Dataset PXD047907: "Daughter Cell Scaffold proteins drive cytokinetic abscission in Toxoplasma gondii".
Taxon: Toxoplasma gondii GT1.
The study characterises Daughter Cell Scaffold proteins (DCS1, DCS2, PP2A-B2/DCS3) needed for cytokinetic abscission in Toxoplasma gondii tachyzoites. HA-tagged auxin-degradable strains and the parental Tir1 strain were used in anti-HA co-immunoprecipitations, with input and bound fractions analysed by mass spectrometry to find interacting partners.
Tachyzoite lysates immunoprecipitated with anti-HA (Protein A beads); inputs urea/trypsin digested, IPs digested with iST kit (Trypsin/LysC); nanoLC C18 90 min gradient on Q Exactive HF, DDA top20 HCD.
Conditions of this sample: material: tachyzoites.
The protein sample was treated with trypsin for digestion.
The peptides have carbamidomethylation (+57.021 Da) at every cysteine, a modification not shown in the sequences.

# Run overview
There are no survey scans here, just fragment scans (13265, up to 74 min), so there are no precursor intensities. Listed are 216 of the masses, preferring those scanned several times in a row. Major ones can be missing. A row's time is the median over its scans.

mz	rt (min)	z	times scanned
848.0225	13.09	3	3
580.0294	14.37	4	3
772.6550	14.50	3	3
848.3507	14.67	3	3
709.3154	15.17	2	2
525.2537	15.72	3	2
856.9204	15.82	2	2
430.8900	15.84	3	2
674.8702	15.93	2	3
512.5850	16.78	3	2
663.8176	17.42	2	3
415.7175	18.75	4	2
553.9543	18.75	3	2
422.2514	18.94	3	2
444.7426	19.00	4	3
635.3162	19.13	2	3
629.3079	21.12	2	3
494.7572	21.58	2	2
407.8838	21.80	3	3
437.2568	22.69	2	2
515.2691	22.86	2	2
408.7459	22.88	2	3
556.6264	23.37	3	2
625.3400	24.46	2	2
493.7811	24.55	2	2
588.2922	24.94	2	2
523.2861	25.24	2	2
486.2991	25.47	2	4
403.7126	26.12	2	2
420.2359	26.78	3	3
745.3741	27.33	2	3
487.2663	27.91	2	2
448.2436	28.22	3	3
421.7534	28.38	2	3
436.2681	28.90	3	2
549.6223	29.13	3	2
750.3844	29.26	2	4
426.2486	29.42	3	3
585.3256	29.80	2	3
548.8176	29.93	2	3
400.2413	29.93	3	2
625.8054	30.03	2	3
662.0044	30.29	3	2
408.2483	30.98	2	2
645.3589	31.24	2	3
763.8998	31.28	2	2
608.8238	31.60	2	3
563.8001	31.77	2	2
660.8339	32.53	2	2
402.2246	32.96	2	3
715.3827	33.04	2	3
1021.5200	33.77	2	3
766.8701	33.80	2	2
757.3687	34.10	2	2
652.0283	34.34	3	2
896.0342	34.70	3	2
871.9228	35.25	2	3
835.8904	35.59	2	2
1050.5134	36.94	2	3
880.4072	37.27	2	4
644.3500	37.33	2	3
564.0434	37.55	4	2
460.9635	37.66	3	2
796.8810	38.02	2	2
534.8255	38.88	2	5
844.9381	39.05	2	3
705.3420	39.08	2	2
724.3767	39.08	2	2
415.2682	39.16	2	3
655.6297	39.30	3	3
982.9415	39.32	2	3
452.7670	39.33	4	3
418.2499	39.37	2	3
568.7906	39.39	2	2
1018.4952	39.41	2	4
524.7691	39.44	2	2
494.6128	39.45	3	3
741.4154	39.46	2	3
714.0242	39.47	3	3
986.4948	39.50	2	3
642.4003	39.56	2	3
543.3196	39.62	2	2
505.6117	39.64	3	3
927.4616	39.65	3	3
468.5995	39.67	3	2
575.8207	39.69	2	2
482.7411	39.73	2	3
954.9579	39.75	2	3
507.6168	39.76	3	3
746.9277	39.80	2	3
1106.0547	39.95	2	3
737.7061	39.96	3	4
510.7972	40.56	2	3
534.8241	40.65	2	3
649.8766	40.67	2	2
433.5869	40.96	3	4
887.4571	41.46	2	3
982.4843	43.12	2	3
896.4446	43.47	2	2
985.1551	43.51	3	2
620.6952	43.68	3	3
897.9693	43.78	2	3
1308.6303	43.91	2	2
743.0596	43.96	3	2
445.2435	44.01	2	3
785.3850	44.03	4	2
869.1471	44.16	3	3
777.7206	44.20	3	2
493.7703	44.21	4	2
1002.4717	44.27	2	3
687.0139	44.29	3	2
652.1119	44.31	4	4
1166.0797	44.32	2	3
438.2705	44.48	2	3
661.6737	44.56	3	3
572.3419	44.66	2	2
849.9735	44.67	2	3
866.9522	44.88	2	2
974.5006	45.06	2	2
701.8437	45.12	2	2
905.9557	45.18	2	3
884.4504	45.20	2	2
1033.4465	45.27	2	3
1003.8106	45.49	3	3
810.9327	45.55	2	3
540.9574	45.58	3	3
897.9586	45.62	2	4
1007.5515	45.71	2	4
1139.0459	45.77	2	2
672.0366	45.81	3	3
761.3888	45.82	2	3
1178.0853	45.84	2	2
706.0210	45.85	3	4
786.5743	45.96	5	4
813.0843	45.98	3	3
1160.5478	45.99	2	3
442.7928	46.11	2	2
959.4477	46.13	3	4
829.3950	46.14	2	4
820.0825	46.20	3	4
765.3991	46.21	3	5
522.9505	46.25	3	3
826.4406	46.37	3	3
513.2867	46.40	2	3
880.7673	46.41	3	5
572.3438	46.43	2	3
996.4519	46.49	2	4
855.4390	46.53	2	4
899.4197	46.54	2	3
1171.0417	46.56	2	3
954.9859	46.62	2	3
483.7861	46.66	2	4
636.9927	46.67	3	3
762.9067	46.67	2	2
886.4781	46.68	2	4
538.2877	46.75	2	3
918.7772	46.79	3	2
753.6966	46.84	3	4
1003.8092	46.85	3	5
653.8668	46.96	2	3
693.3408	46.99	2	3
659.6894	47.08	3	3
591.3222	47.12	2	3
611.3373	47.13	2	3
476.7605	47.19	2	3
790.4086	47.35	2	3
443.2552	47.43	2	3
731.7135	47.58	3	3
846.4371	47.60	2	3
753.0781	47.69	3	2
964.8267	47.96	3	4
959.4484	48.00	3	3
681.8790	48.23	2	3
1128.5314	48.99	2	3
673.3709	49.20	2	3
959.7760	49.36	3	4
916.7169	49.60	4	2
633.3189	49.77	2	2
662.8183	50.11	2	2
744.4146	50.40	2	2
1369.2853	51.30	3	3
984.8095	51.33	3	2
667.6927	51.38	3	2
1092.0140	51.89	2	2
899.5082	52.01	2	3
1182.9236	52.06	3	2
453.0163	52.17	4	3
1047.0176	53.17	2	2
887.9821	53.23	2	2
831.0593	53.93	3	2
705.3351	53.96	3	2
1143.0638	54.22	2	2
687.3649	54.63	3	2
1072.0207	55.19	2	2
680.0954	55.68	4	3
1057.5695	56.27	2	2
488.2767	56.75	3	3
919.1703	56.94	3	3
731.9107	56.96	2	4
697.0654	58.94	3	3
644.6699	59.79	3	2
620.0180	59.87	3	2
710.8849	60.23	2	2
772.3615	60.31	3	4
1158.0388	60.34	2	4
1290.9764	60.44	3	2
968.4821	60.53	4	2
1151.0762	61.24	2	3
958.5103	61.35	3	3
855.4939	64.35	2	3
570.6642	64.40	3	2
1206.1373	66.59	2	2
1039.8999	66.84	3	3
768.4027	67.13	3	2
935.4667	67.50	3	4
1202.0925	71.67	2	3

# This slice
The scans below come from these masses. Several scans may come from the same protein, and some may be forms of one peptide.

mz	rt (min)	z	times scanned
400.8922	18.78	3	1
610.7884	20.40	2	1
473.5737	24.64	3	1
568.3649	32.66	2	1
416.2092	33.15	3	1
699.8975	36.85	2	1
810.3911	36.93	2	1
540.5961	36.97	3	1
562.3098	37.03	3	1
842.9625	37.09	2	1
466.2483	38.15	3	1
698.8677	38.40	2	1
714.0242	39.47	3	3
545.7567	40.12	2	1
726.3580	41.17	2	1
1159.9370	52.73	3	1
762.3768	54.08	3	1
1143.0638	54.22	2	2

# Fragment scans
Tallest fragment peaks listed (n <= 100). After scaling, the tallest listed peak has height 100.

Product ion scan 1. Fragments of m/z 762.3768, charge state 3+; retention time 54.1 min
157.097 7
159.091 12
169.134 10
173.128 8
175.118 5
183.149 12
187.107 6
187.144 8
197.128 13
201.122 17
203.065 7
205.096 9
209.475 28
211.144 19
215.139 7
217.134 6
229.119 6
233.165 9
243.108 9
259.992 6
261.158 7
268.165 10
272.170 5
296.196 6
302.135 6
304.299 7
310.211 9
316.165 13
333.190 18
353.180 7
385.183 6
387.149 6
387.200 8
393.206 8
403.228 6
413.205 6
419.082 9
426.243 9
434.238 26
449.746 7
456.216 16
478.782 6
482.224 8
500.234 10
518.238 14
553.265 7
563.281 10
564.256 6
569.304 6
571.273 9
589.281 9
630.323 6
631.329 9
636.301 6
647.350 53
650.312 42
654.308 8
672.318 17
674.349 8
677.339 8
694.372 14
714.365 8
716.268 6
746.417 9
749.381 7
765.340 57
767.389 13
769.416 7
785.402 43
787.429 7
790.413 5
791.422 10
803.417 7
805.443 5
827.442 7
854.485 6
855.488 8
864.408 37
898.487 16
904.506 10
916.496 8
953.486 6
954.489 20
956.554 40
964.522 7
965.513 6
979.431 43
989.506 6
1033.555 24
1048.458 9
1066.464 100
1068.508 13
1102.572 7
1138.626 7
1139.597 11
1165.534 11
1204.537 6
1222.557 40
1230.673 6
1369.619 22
Assigned peaks: 1066.46 (y9), 765.34 (y6), 785.40 (b8-18), 979.43 (y8), 650.31 (y5), 1222.56 (y11), 864.41 (y7), 434.24 (y3), 1369.62 (y12), 333.19 (y2), 201.12 (b2), 898.49 (b9-18), 518.24 (b5), 316.17 (y2-17), 197.13 (TI-18 internal), 159.09 (immonium W), 1165.53 (y10), 500.23 (b5-18), 563.28 (y4), 205.10 (FG internal), 631.33 (b6), 233.17 (IF-28 internal), 1048.46 (y9-18), 187.14 (TI-28 internal), 173.13 (a2), 916.50 (b9), 215.14 (TI internal), 803.42 (b8), 157.10 (GV internal), 1102.57 (b11-18), 203.07 (SD internal), 261.16 (IF internal), 187.11 (VS internal), 302.14 (VSD internal), 1204.54 (y11-18)
Interpretation: ISSTELATIFGVSDVDSETWK, probability 99%
From: non-specific serine/threonine protein kinase (TGGT1_301440, S7UHK8)

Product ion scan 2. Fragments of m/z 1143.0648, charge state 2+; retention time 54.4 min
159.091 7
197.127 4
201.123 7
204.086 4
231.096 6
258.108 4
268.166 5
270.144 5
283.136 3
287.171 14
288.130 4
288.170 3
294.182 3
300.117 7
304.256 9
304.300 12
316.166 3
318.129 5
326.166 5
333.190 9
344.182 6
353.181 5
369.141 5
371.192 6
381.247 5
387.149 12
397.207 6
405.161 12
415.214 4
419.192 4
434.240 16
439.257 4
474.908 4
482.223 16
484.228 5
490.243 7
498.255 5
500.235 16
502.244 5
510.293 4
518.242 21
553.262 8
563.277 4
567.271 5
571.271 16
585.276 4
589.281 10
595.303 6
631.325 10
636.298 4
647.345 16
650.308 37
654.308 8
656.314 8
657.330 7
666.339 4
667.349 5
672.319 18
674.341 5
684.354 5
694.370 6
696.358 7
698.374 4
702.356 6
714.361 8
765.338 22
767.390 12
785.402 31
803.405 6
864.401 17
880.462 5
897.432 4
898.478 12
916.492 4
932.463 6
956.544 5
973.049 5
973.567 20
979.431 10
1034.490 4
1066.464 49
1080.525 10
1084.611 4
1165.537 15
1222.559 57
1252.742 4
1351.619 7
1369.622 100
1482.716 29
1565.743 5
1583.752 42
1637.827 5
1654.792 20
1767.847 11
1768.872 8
The same neutral mass as scan 1, in a different charge state and at about the same time. Shared peaks include scan 1's y5, y6, y7, y8, y9, y10, y11 and y12.
Assigned peaks: 1369.62 (y12), 1222.56 (y11), 1066.46 (y9), 1583.75 (y14), 650.31 (y5), 785.40 (b8-18), 1482.72 (y13), 765.34 (y6), 518.24 (b5), 1654.79 (y15), 864.40 (y7), 434.24 (y3), 500.24 (b5-18), 1165.54 (y10), 405.16 (SSTE internal), 898.48 (b9-18), 1767.85 (y16), 631.33 (b6), 979.43 (y8), 333.19 (y2), 1351.62 (y12-18), 300.12 (STE-18 internal), 159.09 (immonium W), 201.12 (b2), 231.10 (TE internal), 702.36 (b7), 344.18 (TEL internal), 371.19 (b4-18), 803.41 (b8), 684.35 (b7-18), 318.13 (STE internal), 1565.74 (y14-18), 270.14 (b3-18), 563.28 (y4), 415.21 (TELA internal), 1034.49 (y19-17^2), 916.49 (b9), 288.13 (TW internal), 316.17 (y2-17)
Interpretation: ISSTELATIFGVSDVDSETWK, probability 99%
From: non-specific serine/threonine protein kinase (TGGT1_301440, S7UHK8)

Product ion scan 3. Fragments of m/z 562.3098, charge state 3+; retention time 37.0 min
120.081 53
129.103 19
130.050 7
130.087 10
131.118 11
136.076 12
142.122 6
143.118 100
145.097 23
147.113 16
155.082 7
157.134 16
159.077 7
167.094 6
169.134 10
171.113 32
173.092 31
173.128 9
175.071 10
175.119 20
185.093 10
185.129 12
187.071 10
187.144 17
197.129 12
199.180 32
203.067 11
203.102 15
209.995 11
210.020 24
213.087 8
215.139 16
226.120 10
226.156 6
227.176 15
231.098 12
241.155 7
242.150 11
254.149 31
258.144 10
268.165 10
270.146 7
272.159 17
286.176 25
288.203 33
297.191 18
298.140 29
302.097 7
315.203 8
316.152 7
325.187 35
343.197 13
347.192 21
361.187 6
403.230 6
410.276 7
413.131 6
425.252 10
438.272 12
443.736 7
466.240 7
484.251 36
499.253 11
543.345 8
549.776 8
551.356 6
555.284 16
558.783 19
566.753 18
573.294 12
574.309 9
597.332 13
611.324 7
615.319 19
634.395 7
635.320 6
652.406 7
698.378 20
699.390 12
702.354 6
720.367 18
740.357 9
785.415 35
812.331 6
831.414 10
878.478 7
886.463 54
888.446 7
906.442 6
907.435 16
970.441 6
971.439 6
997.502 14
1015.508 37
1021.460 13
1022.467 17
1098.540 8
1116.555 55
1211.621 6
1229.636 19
Assigned peaks: 143.12 (a2), 1116.56 (y10), 886.46 (y8), 1015.51 (y9), 484.25 (y4), 325.19 (b4-18), 785.42 (y7), 199.18 (IL-28 internal), 171.11 (b2), 173.09 (TA internal), 254.15 (b3-18), 286.18 (LTA internal), 145.10 (TA-28 internal), 347.19 (y3), 698.38 (y6), 129.10 (y1-18), 615.32 (y11^2), 1229.64 (y11), 558.78 (y10^2), 272.16 (b3), 187.14 (LT-28 internal), 157.13 (AI-28 internal), 215.14 (LT internal), 147.11 (y1), 203.10 (TE-28 internal), 227.18 (IL internal), 997.50 (y9-18), 343.20 (b4), 597.33 (y5), 438.27 (b5-18), 185.13 (AI internal), 197.13 (LT-18 internal), 231.10 (TE internal), 499.25 (y9-18^2), 268.17 (LTA-18 internal), 258.14 (y2-18), 130.09 (y1-17), 1098.54 (y10-18), 213.09 (TE-18 internal), 549.78 (y10-18^2), 315.20 (a4), 443.74 (y8^2), 652.41 (b7-18), 155.08 (TA-18 internal), 466.24 (y4-18), 1211.62 (y11-18), 551.36 (b6-18)
Interpretation: GLTAILTETSTLHAEK, probability 99%
From: Citrate synthase (TGGT1_268890, S7V4M3)

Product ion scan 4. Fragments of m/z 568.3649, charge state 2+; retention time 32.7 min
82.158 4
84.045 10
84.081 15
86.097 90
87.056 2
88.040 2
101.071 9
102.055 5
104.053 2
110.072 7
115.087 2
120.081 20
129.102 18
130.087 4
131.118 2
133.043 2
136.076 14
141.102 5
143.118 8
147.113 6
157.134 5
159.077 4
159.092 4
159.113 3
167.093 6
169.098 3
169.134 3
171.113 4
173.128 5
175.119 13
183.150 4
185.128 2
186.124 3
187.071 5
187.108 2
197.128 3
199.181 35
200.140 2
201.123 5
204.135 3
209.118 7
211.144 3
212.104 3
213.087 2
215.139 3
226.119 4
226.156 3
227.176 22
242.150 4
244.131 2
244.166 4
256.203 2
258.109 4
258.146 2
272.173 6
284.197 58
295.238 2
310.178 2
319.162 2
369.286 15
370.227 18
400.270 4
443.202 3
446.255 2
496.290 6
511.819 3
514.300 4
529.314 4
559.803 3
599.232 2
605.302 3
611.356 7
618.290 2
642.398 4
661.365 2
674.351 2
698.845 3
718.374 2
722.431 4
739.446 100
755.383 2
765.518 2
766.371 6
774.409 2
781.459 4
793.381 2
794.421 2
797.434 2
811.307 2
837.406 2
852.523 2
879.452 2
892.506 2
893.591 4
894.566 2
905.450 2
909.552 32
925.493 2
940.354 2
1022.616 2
Assigned peaks: 739.45 (y6), 86.10 (immonium L/I), 284.20 (b3), 199.18 (a2), 909.55 (y8), 227.18 (b2), 370.23 (y6^2), 129.10 (y1-18), 84.08 (immonium K-17), 84.05 (immonium E-18), 143.12 (LG-28 internal), 147.11 (y1), 496.29 (PIER internal), 102.06 (immonium E), 130.09 (y1-17), 244.17 (y2), 642.40 (y5), 183.15 (LP-28 internal), 171.11 (LG internal), 400.27 (y3), 529.31 (y4), 511.82 (y9^2), 226.16 (y2-18), 211.14 (LP internal), 852.52 (y7), 256.20 (a3)
Interpretation: ILGLPIERPK, probability 99%
From: Citrate synthase (TGGT1_268890, S7V4M3)

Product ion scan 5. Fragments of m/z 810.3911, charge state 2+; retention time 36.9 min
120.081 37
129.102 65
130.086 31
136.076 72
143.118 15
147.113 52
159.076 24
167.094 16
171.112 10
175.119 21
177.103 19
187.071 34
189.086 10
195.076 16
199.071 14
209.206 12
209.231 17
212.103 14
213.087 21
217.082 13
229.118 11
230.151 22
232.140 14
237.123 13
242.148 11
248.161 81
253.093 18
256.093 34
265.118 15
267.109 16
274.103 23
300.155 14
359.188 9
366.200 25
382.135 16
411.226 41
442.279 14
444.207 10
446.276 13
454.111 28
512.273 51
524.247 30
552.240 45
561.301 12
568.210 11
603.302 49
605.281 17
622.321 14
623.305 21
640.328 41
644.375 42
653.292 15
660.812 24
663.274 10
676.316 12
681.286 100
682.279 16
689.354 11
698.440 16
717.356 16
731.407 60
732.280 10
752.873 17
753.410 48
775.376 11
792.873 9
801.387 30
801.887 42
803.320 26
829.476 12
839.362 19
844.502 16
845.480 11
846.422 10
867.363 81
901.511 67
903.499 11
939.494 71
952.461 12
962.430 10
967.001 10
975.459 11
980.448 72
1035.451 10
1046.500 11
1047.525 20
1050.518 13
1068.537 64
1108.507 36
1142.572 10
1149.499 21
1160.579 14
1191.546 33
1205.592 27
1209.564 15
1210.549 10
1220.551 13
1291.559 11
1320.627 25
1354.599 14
Assigned peaks: 681.29 (b6), 867.36 (b7), 248.16 (y2), 136.08 (immonium Y), 980.45 (b8), 939.49 (y7), 129.10 (y1-18), 1068.54 (y8), 147.11 (y1), 512.27 (y4), 603.30 (y9^2), 753.41 (y6), 552.24 (b5), 801.89 (prec-17^2), 411.23 (y3), 640.33 (y5), 1108.51 (b9), 187.07 (b2), 1191.55 (b10-18), 130.09 (y1-17), 801.39 (prec-18^2), 524.25 (a5), 1205.59 (y9), 1320.63 (y10), 660.81 (y10^2), 159.08 (a2), 230.15 (y2-18), 623.31 (y5-17), 253.09 (DH internal), 752.87 (y12^2), 605.28 (b10^2), 267.11 (HE internal), 717.36 (y11^2), 382.14 (DHE internal), 1209.56 (b10), 653.29 (a6), 265.12 (TY internal), 300.16 (b3), 622.32 (y5-18), 1354.60 (b11-18), 237.12 (TY-28 internal), 1050.52 (y8-18), 242.15 (IQ internal), 229.12 (LD internal), 962.43 (b8-18), 663.27 (b6-18)
Interpretation: DALDHEWIQTYTK, probability 99%
From: non-specific serine/threonine protein kinase (TGGT1_301440, S7UHK8)

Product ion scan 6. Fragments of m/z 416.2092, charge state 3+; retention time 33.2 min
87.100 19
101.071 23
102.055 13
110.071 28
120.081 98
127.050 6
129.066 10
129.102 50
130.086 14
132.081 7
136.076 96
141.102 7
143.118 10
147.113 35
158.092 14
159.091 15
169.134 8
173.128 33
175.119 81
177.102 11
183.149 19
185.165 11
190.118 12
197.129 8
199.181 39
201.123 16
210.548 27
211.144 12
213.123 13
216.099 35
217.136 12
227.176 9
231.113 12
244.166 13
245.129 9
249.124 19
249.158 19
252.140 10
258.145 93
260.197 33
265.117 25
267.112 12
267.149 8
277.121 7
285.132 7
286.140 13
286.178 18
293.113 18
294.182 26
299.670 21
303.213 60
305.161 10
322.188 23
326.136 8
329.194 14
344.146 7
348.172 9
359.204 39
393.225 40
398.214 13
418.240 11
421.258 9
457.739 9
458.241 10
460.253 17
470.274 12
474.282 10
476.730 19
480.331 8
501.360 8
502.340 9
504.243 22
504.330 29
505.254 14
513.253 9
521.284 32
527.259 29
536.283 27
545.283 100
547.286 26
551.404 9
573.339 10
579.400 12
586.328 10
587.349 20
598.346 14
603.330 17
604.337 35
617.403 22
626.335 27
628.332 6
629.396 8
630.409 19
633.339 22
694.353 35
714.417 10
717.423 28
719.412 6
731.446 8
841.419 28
Assigned peaks: 120.08 (immonium F), 136.08 (immonium Y), 175.12 (y1), 303.21 (y2), 694.35 (y5), 841.42 (y6), 547.29 (y4), 249.16 (a2), 476.73 (y7-18^2), 158.09 (y1-17), 102.06 (immonium E), 418.24 (y3)
Interpretation: LYEFFEDKR, probability 99%
From: a variant or close relative of non-specific serine/threonine protein kinase (TGGT1_301440, S7UHK8)

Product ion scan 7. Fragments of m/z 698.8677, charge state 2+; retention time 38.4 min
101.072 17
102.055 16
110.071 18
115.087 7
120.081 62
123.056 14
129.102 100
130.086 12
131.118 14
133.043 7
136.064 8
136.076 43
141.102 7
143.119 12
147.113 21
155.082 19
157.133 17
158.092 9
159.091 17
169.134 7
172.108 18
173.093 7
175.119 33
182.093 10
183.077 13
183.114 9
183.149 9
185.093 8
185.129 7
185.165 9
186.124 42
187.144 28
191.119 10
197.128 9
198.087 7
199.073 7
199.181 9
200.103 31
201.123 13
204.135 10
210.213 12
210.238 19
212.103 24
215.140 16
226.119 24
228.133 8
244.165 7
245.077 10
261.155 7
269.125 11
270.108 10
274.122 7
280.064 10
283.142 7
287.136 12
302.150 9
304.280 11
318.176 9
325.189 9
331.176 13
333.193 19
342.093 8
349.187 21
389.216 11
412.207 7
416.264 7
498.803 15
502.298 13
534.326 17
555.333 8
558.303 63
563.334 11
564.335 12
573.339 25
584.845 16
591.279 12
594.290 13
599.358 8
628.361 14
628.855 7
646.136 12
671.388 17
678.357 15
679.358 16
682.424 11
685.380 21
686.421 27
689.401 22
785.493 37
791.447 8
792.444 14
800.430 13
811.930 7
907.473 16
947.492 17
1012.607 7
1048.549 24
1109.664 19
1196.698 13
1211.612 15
Assigned peaks: 129.10 (y1-18), 558.30 (y4), 120.08 (immonium F), 136.08 (immonium Y), 186.12 (b2), 1048.55 (y8), 349.19 (b3), 147.11 (y1), 333.19 (y2), 101.07 (immonium Q), 159.09 (immonium W), 671.39 (y5), 947.49 (y7), 102.06 (immonium E), 1211.61 (y9), 331.18 (b3-18), 800.43 (y6), 130.09 (y1-17)
Interpretation: GKYTFELPQWK, probability 99%
From: non-specific serine/threonine protein kinase (TGGT1_301440, S7UHK8)

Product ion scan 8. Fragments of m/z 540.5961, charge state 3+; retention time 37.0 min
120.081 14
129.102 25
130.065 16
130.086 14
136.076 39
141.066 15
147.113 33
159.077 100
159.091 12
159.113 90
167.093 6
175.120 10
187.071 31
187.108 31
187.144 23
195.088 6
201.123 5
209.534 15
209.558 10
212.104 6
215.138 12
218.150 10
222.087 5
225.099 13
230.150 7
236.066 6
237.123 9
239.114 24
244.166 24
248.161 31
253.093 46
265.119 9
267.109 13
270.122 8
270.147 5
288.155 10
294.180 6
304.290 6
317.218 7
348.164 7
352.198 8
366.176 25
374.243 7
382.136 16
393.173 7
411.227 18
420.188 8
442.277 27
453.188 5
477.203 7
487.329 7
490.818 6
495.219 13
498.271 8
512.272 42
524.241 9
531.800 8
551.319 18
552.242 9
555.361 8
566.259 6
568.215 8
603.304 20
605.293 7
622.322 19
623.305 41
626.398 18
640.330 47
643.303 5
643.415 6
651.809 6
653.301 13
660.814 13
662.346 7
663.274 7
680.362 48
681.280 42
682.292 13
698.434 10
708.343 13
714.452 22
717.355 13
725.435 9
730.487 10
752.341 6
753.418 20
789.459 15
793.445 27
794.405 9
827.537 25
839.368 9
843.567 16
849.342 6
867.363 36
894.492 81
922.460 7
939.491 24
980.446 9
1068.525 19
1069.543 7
The same neutral mass as scan 5, at another charge and at about the same time. The peaks in common include that scan's y3, y4, y5, y6, y7, y9^2, y10^2 and y11^2.
Assigned peaks: 159.08 (a2), 640.33 (y5), 681.28 (b6), 512.27 (y4), 623.31 (y5-17), 136.08 (immonium Y), 867.36 (b7), 147.11 (y1), 187.07 (b2), 248.16 (y2), 366.18 (LDH internal), 129.10 (y1-18), 939.49 (y7), 753.42 (y6), 603.30 (y9^2), 622.32 (y5-18), 411.23 (y3), 382.14 (DHE internal), 130.09 (y1-17), 660.81 (y10^2), 495.22 (LDHE internal), 717.36 (y11^2), 159.09 (immonium W), 552.24 (b5), 839.37 (a7), 980.45 (b8), 568.22 (DHEW internal), 230.15 (y2-18), 922.46 (y7-17), 663.27 (b6-18), 651.81 (y10-18^2), 453.19 (HEW internal)
Interpretation: DALDHEWIQTYTK, probability 99%
From: non-specific serine/threonine protein kinase (TGGT1_301440, S7UHK8)
Likely also present: THILLFLPK [z=2] - 239.11 (b2), 244.17 (y2), 352.20 (b3), 725.44 (b6), 730.49 (y6), 843.57 (y7)

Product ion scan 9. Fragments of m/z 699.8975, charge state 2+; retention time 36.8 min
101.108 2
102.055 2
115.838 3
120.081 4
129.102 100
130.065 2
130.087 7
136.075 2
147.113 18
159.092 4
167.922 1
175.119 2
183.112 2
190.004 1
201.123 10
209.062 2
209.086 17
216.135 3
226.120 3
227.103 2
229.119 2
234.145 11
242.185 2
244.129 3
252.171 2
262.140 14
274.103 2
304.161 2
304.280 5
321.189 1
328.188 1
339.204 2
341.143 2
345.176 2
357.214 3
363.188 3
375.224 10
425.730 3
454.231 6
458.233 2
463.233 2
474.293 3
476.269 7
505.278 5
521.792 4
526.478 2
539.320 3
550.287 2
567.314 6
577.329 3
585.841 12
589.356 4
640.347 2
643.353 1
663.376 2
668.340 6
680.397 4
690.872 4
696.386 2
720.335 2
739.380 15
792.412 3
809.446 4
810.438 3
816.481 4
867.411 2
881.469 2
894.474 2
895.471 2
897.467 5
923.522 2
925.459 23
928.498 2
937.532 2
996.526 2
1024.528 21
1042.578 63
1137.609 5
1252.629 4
Assigned peaks: 129.10 (y1-18), 1042.58 (y9), 147.11 (y1), 585.84 (y10^2), 234.15 (y2), 201.12 (a2), 130.09 (y1-17), 476.27 (y4), 454.23 (PENL internal), 567.31 (PENLL internal), 589.36 (y5), 680.40 (PENLLL internal), 816.48 (y7), 521.79 (y9^2), 810.44 (b7), 363.19 (y3), 577.33 (y10-17^2), 357.21 (b3), 216.14 (y2-18), 339.20 (b3-18), 102.06 (immonium E), 229.12 (b2), 923.52 (b8), 345.18 (y3-18), 101.11 (immonium K), 928.50 (y8-17)
Interpretation: DLKPENLLLESK, probability 99%
From: non-specific serine/threonine protein kinase (TGGT1_301440, S7UHK8)

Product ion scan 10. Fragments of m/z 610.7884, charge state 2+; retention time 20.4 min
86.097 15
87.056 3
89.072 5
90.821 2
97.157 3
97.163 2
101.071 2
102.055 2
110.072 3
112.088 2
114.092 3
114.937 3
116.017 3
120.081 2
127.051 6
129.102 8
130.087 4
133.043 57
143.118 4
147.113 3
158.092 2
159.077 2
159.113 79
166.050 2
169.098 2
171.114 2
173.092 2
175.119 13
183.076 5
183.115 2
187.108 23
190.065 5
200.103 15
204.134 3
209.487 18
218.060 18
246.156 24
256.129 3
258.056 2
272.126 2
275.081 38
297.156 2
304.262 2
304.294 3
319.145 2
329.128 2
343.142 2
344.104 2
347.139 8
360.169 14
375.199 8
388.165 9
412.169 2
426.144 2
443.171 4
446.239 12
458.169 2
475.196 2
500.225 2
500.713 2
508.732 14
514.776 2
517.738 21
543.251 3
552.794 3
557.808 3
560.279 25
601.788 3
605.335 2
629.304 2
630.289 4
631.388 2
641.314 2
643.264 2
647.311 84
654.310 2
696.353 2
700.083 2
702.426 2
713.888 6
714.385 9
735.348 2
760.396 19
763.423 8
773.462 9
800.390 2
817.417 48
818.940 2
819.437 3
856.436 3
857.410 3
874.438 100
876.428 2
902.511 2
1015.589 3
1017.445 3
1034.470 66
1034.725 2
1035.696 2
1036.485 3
Assigned peaks: 874.44 (y9), 647.31 (y6), 159.11 (a2), 1034.47 (y10), 133.04 (immonium C(cam)), 817.42 (y8), 275.08 (CGG internal), 560.28 (y5), 246.16 (y2), 187.11 (b2), 517.74 (y10^2), 760.40 (y7), 218.06 (CG internal), 86.10 (immonium L/I), 508.73 (y10-18^2), 175.12 (y1), 446.24 (y4), 388.17 (CGGL internal), 375.20 (y3), 347.14 (b3), 190.07 (CG-28 internal), 630.29 (y6-17), 443.17 (b5-18), 143.12 (GL-28 internal), 543.25 (y5-17), 857.41 (y9-17), 87.06 (immonium N), 856.44 (y9-18), 601.79 (prec-18^2), 1017.45 (y10-17), 171.11 (GL internal), 319.15 (a3), 629.30 (y6-18), 329.13 (b3-18), 102.06 (immonium E), 169.10 (b2-18), 800.39 (y8-17), 158.09 (y1-17), 112.09 (immonium R-17), 272.13 (AEA internal)
Interpretation: SVCGGLSNAEAR, probability 99%
From: Citrate synthase (TGGT1_268890, S7V4M3)

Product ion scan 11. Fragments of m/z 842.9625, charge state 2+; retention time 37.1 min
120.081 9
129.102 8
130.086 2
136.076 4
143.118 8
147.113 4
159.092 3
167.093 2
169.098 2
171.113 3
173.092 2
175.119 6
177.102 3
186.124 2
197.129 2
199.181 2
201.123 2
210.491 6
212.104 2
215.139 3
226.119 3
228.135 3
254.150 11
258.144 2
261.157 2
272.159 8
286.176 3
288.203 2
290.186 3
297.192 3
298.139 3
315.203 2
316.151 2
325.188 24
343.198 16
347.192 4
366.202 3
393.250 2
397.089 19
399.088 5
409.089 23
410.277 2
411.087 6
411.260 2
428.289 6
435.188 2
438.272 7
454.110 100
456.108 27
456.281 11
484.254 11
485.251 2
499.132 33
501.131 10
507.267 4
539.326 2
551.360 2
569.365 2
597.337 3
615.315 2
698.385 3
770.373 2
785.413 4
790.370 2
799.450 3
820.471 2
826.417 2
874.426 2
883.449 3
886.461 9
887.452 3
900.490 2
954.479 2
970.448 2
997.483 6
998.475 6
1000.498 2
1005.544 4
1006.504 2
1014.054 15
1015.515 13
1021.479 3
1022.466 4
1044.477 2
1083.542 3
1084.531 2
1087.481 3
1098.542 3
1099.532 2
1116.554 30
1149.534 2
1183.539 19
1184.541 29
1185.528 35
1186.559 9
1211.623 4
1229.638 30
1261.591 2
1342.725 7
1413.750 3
Same neutral mass as scan 3, at another charge and at about the same time. Shared peaks include that scan's y5, y6, y7, y8, y9, y10, y11 and y11^2.
Assigned peaks: 1229.64 (y11), 1116.55 (y10), 325.19 (b4-18), 343.20 (b4), 1015.52 (y9), 456.28 (b5), 484.25 (y4), 254.15 (b3-18), 886.46 (y8), 143.12 (a2), 129.10 (y1-18), 272.16 (b3), 438.27 (b5-18), 1342.73 (y12), 998.48 (y9-17), 428.29 (a5), 997.48 (y9-18), 785.41 (y7), 347.19 (y3), 147.11 (y1), 1211.62 (y11-18), 1413.75 (y13), 171.11 (b2), 286.18 (LTA internal), 799.45 (b8), 1098.54 (y10-18), 698.39 (y6), 597.34 (y5), 315.20 (a4), 615.32 (y11^2), 258.14 (y2-18), 551.36 (b6-18), 900.49 (b9), 569.37 (b6), 1099.53 (y10-17), 130.09 (y1-17)
Interpretation: GLTAILTETSTLHAEK, probability 99%
From: Citrate synthase (TGGT1_268890, S7V4M3)

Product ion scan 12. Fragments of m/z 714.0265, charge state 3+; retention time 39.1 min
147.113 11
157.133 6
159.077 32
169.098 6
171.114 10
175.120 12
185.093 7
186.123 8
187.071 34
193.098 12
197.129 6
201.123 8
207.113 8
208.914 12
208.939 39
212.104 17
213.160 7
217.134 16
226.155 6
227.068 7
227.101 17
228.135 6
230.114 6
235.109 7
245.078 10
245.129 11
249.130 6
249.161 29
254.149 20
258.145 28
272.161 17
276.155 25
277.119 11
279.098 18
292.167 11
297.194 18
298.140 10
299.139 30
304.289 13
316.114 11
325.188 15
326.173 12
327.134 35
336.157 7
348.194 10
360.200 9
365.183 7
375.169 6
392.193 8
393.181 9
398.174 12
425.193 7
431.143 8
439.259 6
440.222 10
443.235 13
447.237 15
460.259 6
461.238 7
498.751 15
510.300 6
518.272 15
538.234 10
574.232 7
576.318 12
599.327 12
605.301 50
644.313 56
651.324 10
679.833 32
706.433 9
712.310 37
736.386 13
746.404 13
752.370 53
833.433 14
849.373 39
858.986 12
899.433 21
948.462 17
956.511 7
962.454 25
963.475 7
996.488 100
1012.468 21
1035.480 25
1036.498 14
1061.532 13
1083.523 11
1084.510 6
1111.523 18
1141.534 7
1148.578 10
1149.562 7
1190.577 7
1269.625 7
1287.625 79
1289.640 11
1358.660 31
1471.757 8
Assigned peaks: 1287.63 (y11), 644.31 (y11^2), 849.37 (y7), 712.31 (y6), 679.83 (y12^2), 1358.66 (y12), 258.15 (y2-18), 276.16 (y2), 962.45 (y8), 899.43 (y15^2), 254.15 (b3-18), 272.16 (b3), 212.10 (GTA-18 internal), 325.19 (b4-18), 1061.53 (y9), 736.39 (y13^2), 398.17 (AYY internal), 326.17 (PEV internal), 576.32 (PEVLH internal), 147.11 (y1), 440.22 (YYI internal), 348.19 (YIA internal), 298.14 (APE internal), 651.32 (b6-18), 171.11 (b2), 1471.76 (y13), 1190.58 (y10), 1269.63 (y11-18), 336.16 (TAY internal), 425.19 (y7^2), 230.11 (GTA internal), 439.26 (PEVL internal)
Interpretation: IGTAYYIAPEVLHGTYDEK, probability 99%
From: non-specific serine/threonine protein kinase (TGGT1_301440, S7UHK8)

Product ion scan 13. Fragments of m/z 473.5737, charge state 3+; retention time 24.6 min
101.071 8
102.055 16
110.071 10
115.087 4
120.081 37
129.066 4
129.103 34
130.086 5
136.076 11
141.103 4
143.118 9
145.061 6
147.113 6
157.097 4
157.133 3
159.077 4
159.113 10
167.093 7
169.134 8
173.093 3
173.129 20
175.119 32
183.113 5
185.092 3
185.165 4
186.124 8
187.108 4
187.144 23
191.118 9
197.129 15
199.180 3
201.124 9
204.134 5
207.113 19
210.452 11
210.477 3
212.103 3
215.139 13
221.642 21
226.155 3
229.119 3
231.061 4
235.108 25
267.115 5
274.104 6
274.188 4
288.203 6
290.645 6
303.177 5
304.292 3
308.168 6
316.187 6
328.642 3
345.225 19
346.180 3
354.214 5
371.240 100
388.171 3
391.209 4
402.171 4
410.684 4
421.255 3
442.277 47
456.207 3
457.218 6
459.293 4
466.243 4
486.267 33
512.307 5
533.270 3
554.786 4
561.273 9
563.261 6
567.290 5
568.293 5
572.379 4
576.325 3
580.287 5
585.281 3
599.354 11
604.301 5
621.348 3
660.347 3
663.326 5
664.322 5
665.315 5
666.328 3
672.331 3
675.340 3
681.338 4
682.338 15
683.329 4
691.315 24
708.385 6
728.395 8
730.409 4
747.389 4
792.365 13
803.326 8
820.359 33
Assigned peaks: 371.24 (y3), 120.08 (immonium F), 486.27 (y4), 820.36 (b7), 175.12 (y1), 235.11 (b2), 691.32 (b6), 207.11 (a2), 102.06 (immonium E), 792.37 (a7), 599.35 (y5), 186.12 (y3^2), 728.40 (y6), 803.33 (b7-17), 101.07 (immonium Q), 563.26 (b5), 457.22 (RDGQ internal), 354.21 (y3-17), 663.33 (a6), 274.19 (y2), 402.17 (b7-17^2), 391.21 (b3), 410.68 (b7^2)
Interpretation: SFRDGQEIDPVR, probability 99%
From: Citrate synthase (TGGT1_268890, S7V4M3)

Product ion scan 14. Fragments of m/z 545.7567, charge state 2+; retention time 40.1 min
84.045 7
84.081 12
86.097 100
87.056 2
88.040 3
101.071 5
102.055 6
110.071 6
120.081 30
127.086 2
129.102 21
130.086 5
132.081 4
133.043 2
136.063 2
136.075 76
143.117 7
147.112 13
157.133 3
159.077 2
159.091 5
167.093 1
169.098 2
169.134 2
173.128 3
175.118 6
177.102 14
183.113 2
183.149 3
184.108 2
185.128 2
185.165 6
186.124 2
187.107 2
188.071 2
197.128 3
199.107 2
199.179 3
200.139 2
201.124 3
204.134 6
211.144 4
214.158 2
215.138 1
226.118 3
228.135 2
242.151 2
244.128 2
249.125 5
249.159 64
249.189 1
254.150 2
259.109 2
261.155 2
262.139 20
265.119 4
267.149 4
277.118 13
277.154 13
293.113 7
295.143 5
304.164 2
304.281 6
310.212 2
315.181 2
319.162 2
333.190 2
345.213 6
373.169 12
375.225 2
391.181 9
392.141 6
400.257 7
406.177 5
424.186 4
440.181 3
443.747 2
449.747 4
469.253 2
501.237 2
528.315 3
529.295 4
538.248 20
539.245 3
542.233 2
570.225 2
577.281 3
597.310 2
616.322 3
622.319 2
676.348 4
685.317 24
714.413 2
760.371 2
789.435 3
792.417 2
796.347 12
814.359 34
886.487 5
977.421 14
Compared with scan 6, the neutral mass is about 156.11 Da lighter. Moved by the same mass: that scan's y3 to 262.14 (y2 here), y4 to 391.18 (y3 here), y5 to 538.25 (y4 here), y6 to 685.32 (y5 here).
Assigned peaks: 86.10 (immonium L/I), 136.08 (immonium Y), 249.16 (a2), 814.36 (y6), 120.08 (immonium F), 685.32 (y5), 129.10 (y1-18), 538.25 (y4), 262.14 (y2), 977.42 (y7), 147.11 (y1), 277.15 (b2), 277.12 (EF internal), 373.17 (y3-18), 796.35 (y6-18), 84.08 (immonium K-17), 391.18 (y3), 84.05 (immonium E-18), 293.11 (YE internal), 392.14 (FED internal), 102.06 (immonium E), 130.09 (y1-17), 295.14 (FF internal), 406.18 (EFF-18 internal), 265.12 (YE-28 internal), 267.15 (FF-28 internal), 424.19 (EFF internal), 440.18 (YEF internal), 88.04 (immonium D), 244.13 (y2-18), 259.11 (EF-18 internal)
Interpretation: LYEFFEDK, probability 99%
From: non-specific serine/threonine protein kinase (TGGT1_301440, S7UHK8)

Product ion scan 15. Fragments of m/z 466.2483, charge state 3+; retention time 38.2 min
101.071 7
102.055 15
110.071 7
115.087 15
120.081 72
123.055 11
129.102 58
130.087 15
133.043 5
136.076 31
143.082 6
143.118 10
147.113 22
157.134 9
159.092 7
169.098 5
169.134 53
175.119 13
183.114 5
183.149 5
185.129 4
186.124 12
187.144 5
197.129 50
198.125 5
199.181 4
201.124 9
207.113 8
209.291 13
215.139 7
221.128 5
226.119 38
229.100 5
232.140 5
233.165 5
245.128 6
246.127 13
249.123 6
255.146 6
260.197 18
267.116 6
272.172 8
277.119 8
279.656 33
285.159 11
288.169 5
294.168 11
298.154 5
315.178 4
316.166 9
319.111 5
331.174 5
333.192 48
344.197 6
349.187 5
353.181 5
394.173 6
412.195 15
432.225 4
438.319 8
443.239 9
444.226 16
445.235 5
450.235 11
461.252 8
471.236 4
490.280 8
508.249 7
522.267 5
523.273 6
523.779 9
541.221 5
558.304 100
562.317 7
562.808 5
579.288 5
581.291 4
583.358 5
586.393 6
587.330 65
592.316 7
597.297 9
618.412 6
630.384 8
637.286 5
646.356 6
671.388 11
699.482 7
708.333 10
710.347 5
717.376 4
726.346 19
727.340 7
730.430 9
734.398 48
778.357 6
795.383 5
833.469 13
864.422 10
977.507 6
Same neutral mass as scan 7, in a different charge state and at about the same time. The peaks in common include scan 7's b2, b3, y1, y2, y4 and y5.
Assigned peaks: 558.30 (y4), 120.08 (immonium F), 129.10 (y1-18), 333.19 (y2), 279.66 (y4^2), 136.08 (immonium Y), 147.11 (y1), 726.35 (b6), 444.23 (y3-17), 130.09 (y1-17), 412.20 (PQW internal), 102.06 (immonium E), 186.12 (b2), 450.24 (b4), 671.39 (y5), 708.33 (b6-18), 443.24 (y3-18), 316.17 (y2-17), 597.30 (b5), 461.25 (y3), 101.07 (immonium Q), 159.09 (immonium W), 331.17 (b3-18), 579.29 (b5-18), 169.10 (b2-17), 349.19 (b3), 432.23 (b4-18)
Interpretation: GKYTFELPQWK, probability 99%
From: non-specific serine/threonine protein kinase (TGGT1_301440, S7UHK8)

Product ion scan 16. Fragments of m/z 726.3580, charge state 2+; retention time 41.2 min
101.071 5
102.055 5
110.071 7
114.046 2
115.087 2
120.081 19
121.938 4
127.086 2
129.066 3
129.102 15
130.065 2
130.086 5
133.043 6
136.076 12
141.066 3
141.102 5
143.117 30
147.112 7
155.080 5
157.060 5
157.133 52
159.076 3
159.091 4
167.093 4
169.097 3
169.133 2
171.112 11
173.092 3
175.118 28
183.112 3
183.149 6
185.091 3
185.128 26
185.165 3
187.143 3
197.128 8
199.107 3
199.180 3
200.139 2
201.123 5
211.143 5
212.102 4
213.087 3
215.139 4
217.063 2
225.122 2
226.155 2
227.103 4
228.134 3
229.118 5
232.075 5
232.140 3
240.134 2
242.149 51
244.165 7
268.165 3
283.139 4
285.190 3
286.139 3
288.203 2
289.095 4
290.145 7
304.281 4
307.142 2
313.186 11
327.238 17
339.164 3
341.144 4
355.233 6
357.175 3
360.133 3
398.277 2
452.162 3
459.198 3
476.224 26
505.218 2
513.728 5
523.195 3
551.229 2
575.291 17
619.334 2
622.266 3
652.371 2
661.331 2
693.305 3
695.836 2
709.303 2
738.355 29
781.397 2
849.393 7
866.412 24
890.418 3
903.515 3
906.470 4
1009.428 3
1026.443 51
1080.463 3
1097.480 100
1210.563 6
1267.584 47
Assigned peaks: 1097.48 (y8), 157.13 (a2), 242.15 (b3), 1026.44 (y7), 1267.58 (y10), 143.12 (IG-28 internal), 738.36 (y5), 175.12 (y1), 476.22 (y3), 185.13 (b2), 866.41 (y6), 575.29 (y4), 327.24 (a4), 136.08 (immonium Y), 171.11 (IG internal), 290.15 (y2), 849.39 (y6-17), 355.23 (b4), 1210.56 (y9), 133.04 (immonium C(cam)), 101.07 (immonium Q), 513.73 (y7^2), 232.08 (AC internal), 159.09 (immonium W), 289.10 (CQ internal), 459.20 (y3-17), 1080.46 (y8-17), 523.20 (ACQY internal), 360.13 (ACQ internal), 551.23 (CQYV internal)
Interpretation: AIGIACQYVWDR, probability 99%
From: Citrate synthase (TGGT1_268890, S7V4M3)

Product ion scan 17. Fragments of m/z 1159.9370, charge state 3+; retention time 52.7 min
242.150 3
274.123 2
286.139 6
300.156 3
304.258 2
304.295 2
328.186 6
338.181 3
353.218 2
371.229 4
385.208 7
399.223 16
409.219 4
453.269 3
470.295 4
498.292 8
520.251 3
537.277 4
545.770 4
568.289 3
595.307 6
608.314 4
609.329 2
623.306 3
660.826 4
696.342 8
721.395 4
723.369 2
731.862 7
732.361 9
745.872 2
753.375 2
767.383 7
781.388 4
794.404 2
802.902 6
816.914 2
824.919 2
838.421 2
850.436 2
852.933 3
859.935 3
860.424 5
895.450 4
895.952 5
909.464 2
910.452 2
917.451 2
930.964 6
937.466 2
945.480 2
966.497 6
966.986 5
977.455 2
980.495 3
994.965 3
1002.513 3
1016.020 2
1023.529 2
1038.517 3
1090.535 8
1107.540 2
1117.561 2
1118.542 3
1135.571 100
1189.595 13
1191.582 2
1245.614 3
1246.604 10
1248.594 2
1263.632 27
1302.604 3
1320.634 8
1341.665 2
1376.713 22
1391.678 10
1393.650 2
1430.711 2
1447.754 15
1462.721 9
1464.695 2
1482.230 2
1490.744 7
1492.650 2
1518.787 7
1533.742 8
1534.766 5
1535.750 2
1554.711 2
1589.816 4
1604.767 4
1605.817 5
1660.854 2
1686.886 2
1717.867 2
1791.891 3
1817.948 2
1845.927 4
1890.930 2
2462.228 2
Assigned peaks: 1135.57 (y10), 1263.63 (y11), 1376.71 (y12), 399.22 (b4), 1447.75 (y13), 1246.60 (y11-17), 1462.72 (b29-17^2), 498.29 (b5), 1490.74 (y28^2), 1518.79 (y14), 328.19 (b3), 286.14 (DAV internal), 409.22 (y3), 1589.82 (y15), 608.31 (y5), 721.40 (y6), 537.28 (y4), 371.23 (a4), 470.30 (a5), 520.25 (y4-17), 242.15 (QL internal), 338.18 (y2), 1245.61 (b12), 1118.54 (y10-17), 980.50 (b19^2), 568.29 (y10^2), 623.31 (b12^2), 1002.51 (y19^2), 300.16 (LDA internal), 1038.52 (y9), 1791.89 (y17), 1686.89 (b16), 1117.56 (y10-18), 1660.85 (y16), 1016.02 (b20^2), 274.12 (MAA internal), 794.40 (b15^2), 937.47 (y8), 909.46 (b17^2), 1482.23 (y28-17^2), 1817.95 (b17), 850.44 (y7), 1341.67 (y25-17^2), 1430.71 (y13-17)
Interpretation: VLDAVPPSTHPMTQLVMAAAALQPTSELAQAYR, probability 99%
From: Citrate synthase (TGGT1_268890, S7V4M3)

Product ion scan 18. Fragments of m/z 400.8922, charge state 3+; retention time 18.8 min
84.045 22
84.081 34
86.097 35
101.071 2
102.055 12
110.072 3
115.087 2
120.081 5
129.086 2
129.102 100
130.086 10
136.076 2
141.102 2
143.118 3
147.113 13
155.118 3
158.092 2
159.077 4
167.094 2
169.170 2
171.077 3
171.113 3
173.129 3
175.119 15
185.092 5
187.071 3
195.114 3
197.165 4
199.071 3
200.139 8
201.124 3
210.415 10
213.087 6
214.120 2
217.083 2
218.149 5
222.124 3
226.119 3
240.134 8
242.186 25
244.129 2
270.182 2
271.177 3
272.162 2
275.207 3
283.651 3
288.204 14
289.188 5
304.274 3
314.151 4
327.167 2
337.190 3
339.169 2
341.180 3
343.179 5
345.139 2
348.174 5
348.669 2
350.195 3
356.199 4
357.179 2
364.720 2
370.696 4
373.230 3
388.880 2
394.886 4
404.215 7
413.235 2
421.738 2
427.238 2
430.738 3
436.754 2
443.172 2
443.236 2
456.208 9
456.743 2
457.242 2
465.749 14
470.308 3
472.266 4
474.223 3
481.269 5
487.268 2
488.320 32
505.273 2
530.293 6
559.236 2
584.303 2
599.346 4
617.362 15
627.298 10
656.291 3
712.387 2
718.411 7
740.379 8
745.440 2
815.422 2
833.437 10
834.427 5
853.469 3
Assigned peaks: 86.10 (immonium L/I), 84.08 (immonium K-17), 488.32 (y4), 84.05 (a1), 617.36 (y5), 175.12 (y1), 288.20 (y2), 102.06 (immonium E), 456.21 (b4), 240.13 (b2), 481.27 (y8^2), 348.17 (b6-18^2), 472.27 (y8-18^2), 394.89 (prec-18^3), 599.35 (y5-18), 373.23 (y6^2), 222.12 (b2-18), 283.65 (b5-18^2), 341.18 (b3), 271.18 (y2-17), 474.22 (TDKE internal), 470.31 (y4-18), 348.67 (b6-17^2), 101.07 (immonium Q), 158.09 (y1-17), 357.18 (b6^2), 457.24 (b8^2), 584.30 (b5), 364.72 (y6-17^2), 421.74 (y7-18^2)
Interpretation: [Gln->pyro-Glu]-QKTDKESLLR, probability 99%
From: non-specific serine/threonine protein kinase (TGGT1_301440, S7UHK8)

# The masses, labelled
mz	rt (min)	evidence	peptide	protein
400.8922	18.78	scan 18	[Gln->pyro-Glu]-QKTDKESLLR	non-specific serine/threonine protein kinase (S7UHK8)
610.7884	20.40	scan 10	SVCGGLSNAEAR	Citrate synthase (S7V4M3)
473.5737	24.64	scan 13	SFRDGQEIDPVR	Citrate synthase (S7V4M3)
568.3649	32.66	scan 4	ILGLPIERPK	Citrate synthase (S7V4M3)
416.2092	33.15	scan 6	LYEFFEDKR	a variant or close relative of non-specific serine/threonine protein kinase (S7UHK8)
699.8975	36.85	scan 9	DLKPENLLLESK	non-specific serine/threonine protein kinase (S7UHK8)
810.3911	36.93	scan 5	DALDHEWIQTYTK	non-specific serine/threonine protein kinase (S7UHK8)
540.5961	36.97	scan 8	DALDHEWIQTYTK	non-specific serine/threonine protein kinase (S7UHK8)
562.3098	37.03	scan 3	GLTAILTETSTLHAEK	Citrate synthase (S7V4M3)
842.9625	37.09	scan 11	GLTAILTETSTLHAEK	Citrate synthase (S7V4M3)
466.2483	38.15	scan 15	GKYTFELPQWK	non-specific serine/threonine protein kinase (S7UHK8)
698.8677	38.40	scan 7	GKYTFELPQWK	non-specific serine/threonine protein kinase (S7UHK8)
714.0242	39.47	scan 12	IGTAYYIAPEVLHGTYDEK	non-specific serine/threonine protein kinase (S7UHK8)
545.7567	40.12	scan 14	LYEFFEDK	non-specific serine/threonine protein kinase (S7UHK8)
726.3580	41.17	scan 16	AIGIACQYVWDR	Citrate synthase (S7V4M3)
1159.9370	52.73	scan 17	VLDAVPPSTHPMTQLVMAAAALQPTSELAQAYR	Citrate synthase (S7V4M3)
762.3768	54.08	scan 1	ISSTELATIFGVSDVDSETWK	non-specific serine/threonine protein kinase (S7UHK8)
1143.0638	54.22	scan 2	ISSTELATIFGVSDVDSETWK	non-specific serine/threonine protein kinase (S7UHK8)

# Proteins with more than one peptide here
- Scans 1, 2, 5, 6, 7, 8, 9, 12, 14, 15 and 18: 8 peptides of non-specific serine/threonine protein kinase (TGGT1_301440, S7UHK8) or of its close relatives.
- Scans 3, 4, 10, 11, 13, 16 and 17: 6 peptides of Citrate synthase (TGGT1_268890, S7V4M3). These scans cover residues 93-104, 155-170, 246-278, 313-324 and 522-543 of its 560 residues.